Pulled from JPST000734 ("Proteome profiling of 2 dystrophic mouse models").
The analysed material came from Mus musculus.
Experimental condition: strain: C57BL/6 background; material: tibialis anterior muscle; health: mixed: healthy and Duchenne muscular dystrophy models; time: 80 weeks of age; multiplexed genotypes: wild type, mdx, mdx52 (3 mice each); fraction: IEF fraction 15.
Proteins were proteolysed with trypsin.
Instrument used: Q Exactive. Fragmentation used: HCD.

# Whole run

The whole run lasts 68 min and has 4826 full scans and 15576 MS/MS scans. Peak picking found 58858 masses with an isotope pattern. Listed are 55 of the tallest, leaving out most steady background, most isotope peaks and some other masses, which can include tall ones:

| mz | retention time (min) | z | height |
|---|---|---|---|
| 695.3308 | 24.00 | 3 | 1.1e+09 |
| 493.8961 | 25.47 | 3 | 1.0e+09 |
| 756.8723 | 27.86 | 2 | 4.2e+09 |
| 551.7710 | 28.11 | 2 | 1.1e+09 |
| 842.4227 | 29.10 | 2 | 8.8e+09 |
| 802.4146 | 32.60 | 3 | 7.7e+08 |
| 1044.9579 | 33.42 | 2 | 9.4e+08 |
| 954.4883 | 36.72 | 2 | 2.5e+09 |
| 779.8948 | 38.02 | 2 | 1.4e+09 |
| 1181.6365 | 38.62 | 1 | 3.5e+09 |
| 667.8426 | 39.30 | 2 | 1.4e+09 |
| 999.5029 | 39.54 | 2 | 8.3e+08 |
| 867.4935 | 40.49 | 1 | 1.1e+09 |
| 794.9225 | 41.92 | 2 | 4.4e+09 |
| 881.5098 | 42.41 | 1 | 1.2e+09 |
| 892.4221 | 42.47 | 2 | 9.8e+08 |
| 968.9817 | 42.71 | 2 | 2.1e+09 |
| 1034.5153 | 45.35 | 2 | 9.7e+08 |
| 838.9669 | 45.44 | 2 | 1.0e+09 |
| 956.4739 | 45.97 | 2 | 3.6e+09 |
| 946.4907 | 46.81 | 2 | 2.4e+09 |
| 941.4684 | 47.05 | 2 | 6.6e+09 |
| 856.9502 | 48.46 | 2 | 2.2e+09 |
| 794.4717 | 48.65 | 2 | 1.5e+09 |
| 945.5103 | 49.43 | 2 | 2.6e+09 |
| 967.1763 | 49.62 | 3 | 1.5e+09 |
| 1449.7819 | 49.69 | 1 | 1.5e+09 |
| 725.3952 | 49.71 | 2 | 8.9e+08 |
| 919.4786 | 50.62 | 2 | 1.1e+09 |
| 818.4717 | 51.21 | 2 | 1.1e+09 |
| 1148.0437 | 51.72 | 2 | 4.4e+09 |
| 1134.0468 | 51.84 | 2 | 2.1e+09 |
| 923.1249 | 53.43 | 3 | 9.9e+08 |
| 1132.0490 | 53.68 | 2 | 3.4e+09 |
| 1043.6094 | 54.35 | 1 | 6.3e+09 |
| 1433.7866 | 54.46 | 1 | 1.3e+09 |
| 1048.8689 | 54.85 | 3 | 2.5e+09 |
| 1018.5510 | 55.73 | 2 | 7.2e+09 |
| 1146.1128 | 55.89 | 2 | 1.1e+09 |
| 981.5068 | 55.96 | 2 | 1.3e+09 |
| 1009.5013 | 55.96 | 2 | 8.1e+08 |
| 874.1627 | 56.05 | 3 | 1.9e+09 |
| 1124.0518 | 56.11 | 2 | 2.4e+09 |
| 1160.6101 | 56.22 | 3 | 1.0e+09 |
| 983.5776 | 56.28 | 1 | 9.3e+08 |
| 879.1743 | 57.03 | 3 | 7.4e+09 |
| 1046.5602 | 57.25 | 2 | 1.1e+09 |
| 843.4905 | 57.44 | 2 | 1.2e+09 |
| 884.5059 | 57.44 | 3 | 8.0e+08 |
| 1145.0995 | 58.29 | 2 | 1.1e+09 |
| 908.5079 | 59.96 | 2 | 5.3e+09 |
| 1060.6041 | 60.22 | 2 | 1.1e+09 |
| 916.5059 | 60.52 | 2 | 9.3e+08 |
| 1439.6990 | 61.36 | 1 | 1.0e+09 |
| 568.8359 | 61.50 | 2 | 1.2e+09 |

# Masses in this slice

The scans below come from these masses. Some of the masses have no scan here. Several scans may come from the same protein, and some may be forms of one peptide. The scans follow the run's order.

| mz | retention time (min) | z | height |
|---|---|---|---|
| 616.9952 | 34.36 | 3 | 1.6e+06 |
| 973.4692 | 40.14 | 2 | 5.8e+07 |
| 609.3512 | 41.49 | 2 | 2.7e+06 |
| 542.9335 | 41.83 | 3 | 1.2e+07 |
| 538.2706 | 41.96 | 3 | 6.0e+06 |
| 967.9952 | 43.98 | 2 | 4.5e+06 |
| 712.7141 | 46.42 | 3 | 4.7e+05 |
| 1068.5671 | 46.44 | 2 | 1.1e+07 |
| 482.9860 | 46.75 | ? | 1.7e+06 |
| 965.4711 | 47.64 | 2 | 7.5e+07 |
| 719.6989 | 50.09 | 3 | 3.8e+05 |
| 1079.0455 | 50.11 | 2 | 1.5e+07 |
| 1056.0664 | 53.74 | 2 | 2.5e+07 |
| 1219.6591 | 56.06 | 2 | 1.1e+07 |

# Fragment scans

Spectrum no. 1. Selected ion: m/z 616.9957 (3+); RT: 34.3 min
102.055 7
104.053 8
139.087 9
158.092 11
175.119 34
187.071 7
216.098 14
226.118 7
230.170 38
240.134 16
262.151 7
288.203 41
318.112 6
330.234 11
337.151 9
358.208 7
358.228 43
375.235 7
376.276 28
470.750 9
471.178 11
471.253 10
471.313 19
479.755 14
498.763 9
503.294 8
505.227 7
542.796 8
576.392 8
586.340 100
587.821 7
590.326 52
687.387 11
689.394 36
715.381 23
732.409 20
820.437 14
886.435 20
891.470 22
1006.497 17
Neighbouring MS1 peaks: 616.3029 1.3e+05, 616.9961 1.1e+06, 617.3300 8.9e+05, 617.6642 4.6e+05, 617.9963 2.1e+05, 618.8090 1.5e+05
Identified fragments:
175.119	y1 +R
262.151	y2 +S
375.235	y3 +L
503.294	y4 +Q
590.326	y5 +S
689.394	y6 +V
820.437	y7 +M
891.470	y8 +A
1006.497	y9 +D
479.755	b6++
158.092	y1-NH3
358.208	y3-NH3
470.750	b6-H2O++
318.112	internal-DAM
102.055	imm E
104.053	imm M
230.170	tag ion
471.253	b6-H2O++ 13C
Candidate: QLDEK(tmt)DAMVSQLSR
Certainty: very strong

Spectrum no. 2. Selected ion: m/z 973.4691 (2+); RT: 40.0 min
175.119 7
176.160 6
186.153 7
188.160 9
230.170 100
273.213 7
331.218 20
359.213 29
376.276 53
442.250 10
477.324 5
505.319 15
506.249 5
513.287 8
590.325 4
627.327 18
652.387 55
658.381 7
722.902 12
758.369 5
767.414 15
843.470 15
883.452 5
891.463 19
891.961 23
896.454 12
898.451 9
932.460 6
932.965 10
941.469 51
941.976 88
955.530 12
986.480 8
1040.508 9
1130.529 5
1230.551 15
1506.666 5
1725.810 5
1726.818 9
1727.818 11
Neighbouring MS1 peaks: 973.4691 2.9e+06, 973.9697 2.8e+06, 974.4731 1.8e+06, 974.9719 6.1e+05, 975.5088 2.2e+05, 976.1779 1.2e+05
Identified fragments:
376.276	y1 +K(tmt)
505.319	y2 +E
652.387	y3 +F
767.414	y4 +D
896.454	y5 +E
359.213	b1 +(tmt)-E
506.249	b2 +M(ox)
442.250	b2-CH4SO
513.287	b3-CH4SO
627.327	b4-CH4SO
758.369	b5-CH4SO
986.480	b6-CH4SO
1230.551	b8-CH4SO
1506.666	b10-CH4SO
331.218	a1
941.469	prec-CH4SO++
230.170	tag ion
941.976	prec-CH4SO++ 13C
Candidate: (tmt)-EM(ox)ANMK(succ)EDFEK(tmt)
Certainty: moderate

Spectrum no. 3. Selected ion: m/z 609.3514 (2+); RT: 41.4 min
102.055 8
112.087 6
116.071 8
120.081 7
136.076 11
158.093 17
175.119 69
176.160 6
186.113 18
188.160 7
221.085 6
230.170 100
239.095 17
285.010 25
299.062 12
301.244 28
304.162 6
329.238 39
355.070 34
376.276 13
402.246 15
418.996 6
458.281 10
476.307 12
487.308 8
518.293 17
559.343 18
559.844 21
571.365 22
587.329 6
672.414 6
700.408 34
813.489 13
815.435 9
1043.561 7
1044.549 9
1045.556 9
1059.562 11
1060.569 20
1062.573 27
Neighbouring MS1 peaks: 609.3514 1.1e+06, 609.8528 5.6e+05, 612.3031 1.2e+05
Identified fragments:
175.119	y1 +R
304.162	y2 +E
518.293	y4 +LT
571.365	b2 +(tmt)-IK(succ)
700.408	b3 +E
813.489	b4 +L
158.093	y1-NH3
672.414	a3
102.055	imm E
112.087	imm R-NH3
230.170	tag ion
Candidate: (tmt)-IK(succ)ELTER
Certainty: strong

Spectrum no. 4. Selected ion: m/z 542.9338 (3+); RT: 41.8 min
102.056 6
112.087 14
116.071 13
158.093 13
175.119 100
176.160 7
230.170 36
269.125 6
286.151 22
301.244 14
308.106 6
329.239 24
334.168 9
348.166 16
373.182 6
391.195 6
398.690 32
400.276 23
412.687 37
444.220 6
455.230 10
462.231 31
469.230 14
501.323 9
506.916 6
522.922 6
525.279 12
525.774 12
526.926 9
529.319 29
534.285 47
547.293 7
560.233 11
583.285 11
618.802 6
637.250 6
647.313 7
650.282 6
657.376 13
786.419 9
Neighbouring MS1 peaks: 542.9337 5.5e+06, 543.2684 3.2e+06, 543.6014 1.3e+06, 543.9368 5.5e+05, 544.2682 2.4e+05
Identified fragments: no assignments
Candidate: no peptide assigned

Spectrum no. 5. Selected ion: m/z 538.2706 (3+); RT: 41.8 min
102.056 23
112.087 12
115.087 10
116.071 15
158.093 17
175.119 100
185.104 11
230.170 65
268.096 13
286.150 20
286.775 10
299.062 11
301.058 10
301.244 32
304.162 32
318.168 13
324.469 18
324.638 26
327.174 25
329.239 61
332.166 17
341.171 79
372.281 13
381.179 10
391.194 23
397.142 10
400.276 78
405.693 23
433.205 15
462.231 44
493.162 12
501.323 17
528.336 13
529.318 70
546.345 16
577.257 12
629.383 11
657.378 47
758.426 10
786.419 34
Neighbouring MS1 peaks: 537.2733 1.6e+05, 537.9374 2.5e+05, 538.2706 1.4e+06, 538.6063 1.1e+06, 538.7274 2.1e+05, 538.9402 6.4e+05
Identified fragments: no assignments
Candidate: unassigned

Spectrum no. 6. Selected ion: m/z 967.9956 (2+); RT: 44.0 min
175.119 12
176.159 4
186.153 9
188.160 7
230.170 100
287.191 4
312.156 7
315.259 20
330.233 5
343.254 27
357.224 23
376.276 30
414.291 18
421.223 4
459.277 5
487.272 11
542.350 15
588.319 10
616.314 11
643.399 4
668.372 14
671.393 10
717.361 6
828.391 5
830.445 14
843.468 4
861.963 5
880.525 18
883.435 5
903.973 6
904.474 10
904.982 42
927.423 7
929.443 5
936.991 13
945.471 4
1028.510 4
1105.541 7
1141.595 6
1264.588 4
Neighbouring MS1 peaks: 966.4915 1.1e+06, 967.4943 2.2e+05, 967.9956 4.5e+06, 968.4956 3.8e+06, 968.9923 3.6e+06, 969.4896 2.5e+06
Identified fragments:
376.276	y1 +K(tmt)
588.319	y3 +N(-nh3)D
717.361	y4 +E
830.445	y5 +I
945.471	y6 +D
1264.588	y9 +STM
343.254	b1 +(tmt)-L
414.291	b2 +A
542.350	b3 +Q
671.393	b4 +E
1105.541	b8
315.259	a1
643.399	a4
230.170	tag ion
Candidate: (tmt)-LAQESTMDIEN(-nh3)DK(tmt)
Certainty: moderate

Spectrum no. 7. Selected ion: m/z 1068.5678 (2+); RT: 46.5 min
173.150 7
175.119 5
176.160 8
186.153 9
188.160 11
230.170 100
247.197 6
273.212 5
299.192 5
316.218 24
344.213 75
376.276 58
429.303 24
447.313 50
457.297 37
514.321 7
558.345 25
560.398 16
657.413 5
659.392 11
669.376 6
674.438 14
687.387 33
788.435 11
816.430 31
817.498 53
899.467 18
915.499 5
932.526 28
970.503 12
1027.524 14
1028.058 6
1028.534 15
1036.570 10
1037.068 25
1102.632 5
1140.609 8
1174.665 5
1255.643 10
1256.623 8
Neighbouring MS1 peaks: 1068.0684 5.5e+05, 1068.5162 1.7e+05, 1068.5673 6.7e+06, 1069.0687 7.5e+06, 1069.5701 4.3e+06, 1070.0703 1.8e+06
Identified fragments:
376.276	y1 +K(tmt)
447.313	y2 +A
560.398	y3 +I
674.438	y4 +N
817.498	y5 +E(me)
932.526	y6 +D
1102.632	y8 +GL
344.213	b1 +(tmt)-N
457.297	b2 +L
558.345	b3 +T
687.387	b4 +E
816.430	b5 +E
657.413	y4-NH3
915.499	y6-NH3
669.376	b4-H2O
899.467	b6-CH4SO
970.503	b7-CH4SO
1027.524	b8-CH4SO
1140.609	b9-CH4SO
1255.643	b10-CH4SO
316.218	a1
429.303	a2
659.392	a4
788.435	a5
1036.570	prec-CH4SO++
230.170	tag ion
1028.534	b8-CH4SO 13C
Candidate: (tmt)-NLTEEM(ox)AGLDE(me)NIAK(tmt)
Certainty: strong

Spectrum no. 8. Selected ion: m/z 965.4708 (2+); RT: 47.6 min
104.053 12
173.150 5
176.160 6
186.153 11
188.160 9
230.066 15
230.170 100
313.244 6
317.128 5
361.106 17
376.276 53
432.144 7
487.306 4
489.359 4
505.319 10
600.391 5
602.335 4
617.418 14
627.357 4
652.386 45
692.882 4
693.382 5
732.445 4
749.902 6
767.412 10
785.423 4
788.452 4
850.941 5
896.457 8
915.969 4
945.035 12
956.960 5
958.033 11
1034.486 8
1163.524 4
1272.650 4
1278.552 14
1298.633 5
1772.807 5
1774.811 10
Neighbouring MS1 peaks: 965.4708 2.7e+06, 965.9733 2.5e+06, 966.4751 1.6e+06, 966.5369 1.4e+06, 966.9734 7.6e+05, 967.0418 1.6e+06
Identified fragments:
376.276	y1 +K(tmt)
505.319	y2 +E
652.386	y3 +F
767.412	y4 +D
896.457	y5 +E
1034.486	b6
1163.524	b7 +E
1278.552	b8 +D
487.306	y2-H2O
956.960	prec-NH3++
317.128	internal-MAN
104.053	imm M
230.170	tag ion
Candidate: (tmt)-EMANMK(succ)EDFEK(tmt)
Certainty: moderate

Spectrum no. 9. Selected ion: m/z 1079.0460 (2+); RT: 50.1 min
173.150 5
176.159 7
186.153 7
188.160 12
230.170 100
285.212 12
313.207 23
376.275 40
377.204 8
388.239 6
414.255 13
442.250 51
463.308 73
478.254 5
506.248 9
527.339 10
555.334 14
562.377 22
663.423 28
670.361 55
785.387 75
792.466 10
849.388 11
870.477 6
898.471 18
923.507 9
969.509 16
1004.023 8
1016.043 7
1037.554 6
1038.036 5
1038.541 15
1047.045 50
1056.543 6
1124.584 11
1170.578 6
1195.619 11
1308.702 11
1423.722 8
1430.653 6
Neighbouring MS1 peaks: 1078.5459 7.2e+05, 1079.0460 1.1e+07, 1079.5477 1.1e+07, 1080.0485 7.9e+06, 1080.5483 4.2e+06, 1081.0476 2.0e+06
Identified fragments:
376.275	y1 +K(tmt)
463.308	y2 +S
562.377	y3 +V
663.423	y4 +T
792.466	y5 +E
923.507	y6 +M
1037.554	y7 +N
1124.584	y8 +S
1195.619	y9 +A
1308.702	y10 +L
1423.722	y11 +D
377.204	b1 +(tmt)-M(ox)
506.248	b2 +E
849.388	b5 +IDD
442.250	b2-CH4SO
555.334	b3-CH4SO
670.361	b4-CH4SO
785.387	b5-CH4SO
898.471	b6-CH4SO
969.509	b7-CH4SO
1056.543	b8-CH4SO
1170.578	b9-CH4SO
478.254	a2
1047.045	prec-CH4SO++
230.170	tag ion
Candidate: (tmt)-M(ox)EIDDLASNMETVSK(tmt)
Certainty: very strong

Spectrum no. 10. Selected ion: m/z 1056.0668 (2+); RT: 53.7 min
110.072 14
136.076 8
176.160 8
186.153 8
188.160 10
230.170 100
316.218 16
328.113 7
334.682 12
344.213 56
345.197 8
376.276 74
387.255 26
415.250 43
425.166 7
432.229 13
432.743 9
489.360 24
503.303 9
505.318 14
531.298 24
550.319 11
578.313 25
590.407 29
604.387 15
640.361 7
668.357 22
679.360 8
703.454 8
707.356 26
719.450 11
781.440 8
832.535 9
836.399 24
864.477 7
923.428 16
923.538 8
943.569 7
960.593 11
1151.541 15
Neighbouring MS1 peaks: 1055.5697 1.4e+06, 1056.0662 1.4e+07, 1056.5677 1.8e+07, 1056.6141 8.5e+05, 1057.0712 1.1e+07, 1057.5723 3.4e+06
Identified fragments:
376.276	y1 +K(tmt)
489.360	y2 +L
590.407	y3 +T
719.450	y4 +E
832.535	y5 +L
960.593	y6 +Q
344.213	b1 +(tmt)-N
415.250	b2 +A
578.313	b3 +Y
707.356	b4 +E
836.399	b5 +E
923.428	b6 +S
1151.541	b8 +LD
943.569	y6-NH3
316.218	a1
387.255	a2
550.319	a3
679.360	a4
136.076	imm Y
230.170	tag ion
Candidate: (tmt)-NAYEESLDQLETLK(tmt)
Certainty: very strong

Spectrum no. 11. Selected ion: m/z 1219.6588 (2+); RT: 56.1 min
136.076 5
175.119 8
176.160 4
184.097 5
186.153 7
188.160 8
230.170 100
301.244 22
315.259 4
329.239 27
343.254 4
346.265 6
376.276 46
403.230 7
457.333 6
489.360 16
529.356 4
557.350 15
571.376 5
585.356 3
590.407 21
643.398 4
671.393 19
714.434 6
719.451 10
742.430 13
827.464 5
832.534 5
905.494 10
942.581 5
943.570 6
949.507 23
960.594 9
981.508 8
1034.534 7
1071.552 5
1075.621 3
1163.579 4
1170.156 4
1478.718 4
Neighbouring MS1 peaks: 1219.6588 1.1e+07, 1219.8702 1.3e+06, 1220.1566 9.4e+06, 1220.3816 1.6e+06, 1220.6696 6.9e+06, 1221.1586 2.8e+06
Against scan 10, the neutral mass is about 327.18 Da heavier. Recurring here: scan 10's y1, y2, y3, y4, y5 and y6. Shifted by that mass: that scan's b1 to 671.393 (b3 here), b2 to 742.430 (b4 here), b3 to 905.494 (b5 here), b4 to 1034.534 (b6 here), b5 to 1163.579 (b7 here).
Identified fragments:
376.276	y1 +K(tmt)
489.360	y2 +L
590.407	y3 +T
719.451	y4 +E
832.534	y5 +L
960.594	y6 +Q
1075.621	y7 +D
329.239	b1 +(tmt)-V
557.350	b2 +K(succ)
671.393	b3 +N
742.430	b4 +A
905.494	b5 +Y
1034.534	b6 +E
1163.579	b7 +E
1478.718	b10 +SLD
942.581	y6-H2O
943.570	y6-NH3
301.244	a1
529.356	a2
643.398	a3
714.434	a4
136.076	imm Y
230.170	tag ion
Candidate: (tmt)-VK(succ)NAYEESLDQLETLK(tmt)
Certainty: strong

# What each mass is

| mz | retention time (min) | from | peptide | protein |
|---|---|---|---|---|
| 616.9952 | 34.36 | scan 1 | QLDEK(tmt)DAMVSQLSR | Myh4 |
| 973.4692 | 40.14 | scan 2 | (tmt)-EM(ox)ANMK(succ)EDFEK(tmt) (uncertain) | Myh4, if the peptide is right |
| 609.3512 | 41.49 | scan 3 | (tmt)-IK(succ)ELTER | Myh4 |
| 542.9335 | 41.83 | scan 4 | no label | - |
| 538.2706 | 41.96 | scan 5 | no label | - |
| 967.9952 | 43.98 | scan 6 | (tmt)-LAQESTMDIEN(-nh3)DK(tmt) (uncertain) | Myh4 (or a close relative), if the peptide is right |
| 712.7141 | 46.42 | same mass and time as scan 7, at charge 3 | (tmt)-NLTEEM(ox)AGLDE(me)NIAK(tmt) | Myh4 (or a close relative) |
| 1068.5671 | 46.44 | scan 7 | (tmt)-NLTEEM(ox)AGLDE(me)NIAK(tmt) | Myh4 (or a close relative) |
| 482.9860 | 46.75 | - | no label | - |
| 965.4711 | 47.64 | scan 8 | (tmt)-EMANMK(succ)EDFEK(tmt) (uncertain) | Myh4, if the peptide is right |
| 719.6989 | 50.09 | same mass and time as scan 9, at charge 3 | (tmt)-M(ox)EIDDLASNMETVSK(tmt) | Myh4 |
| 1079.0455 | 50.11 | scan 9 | (tmt)-M(ox)EIDDLASNMETVSK(tmt) | Myh4 |
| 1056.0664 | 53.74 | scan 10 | (tmt)-NAYEESLDQLETLK(tmt) | Myh4 (or a close relative) |
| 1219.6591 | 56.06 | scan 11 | (tmt)-VK(succ)NAYEESLDQLETLK(tmt) | Myh4 |

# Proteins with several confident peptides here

- Scans 1, 3, 7, 9, 10 and 11: 6 peptides of Myosin-4 (Myh4, Q5SX39). These scans cover residues 923-929, 981-995, 1230-1244, 1294-1307 and 1488-1503 of its 1939 residues. 2 of the peptides could also come from a close relative. Scans 2, 6 and 8 may belong here too.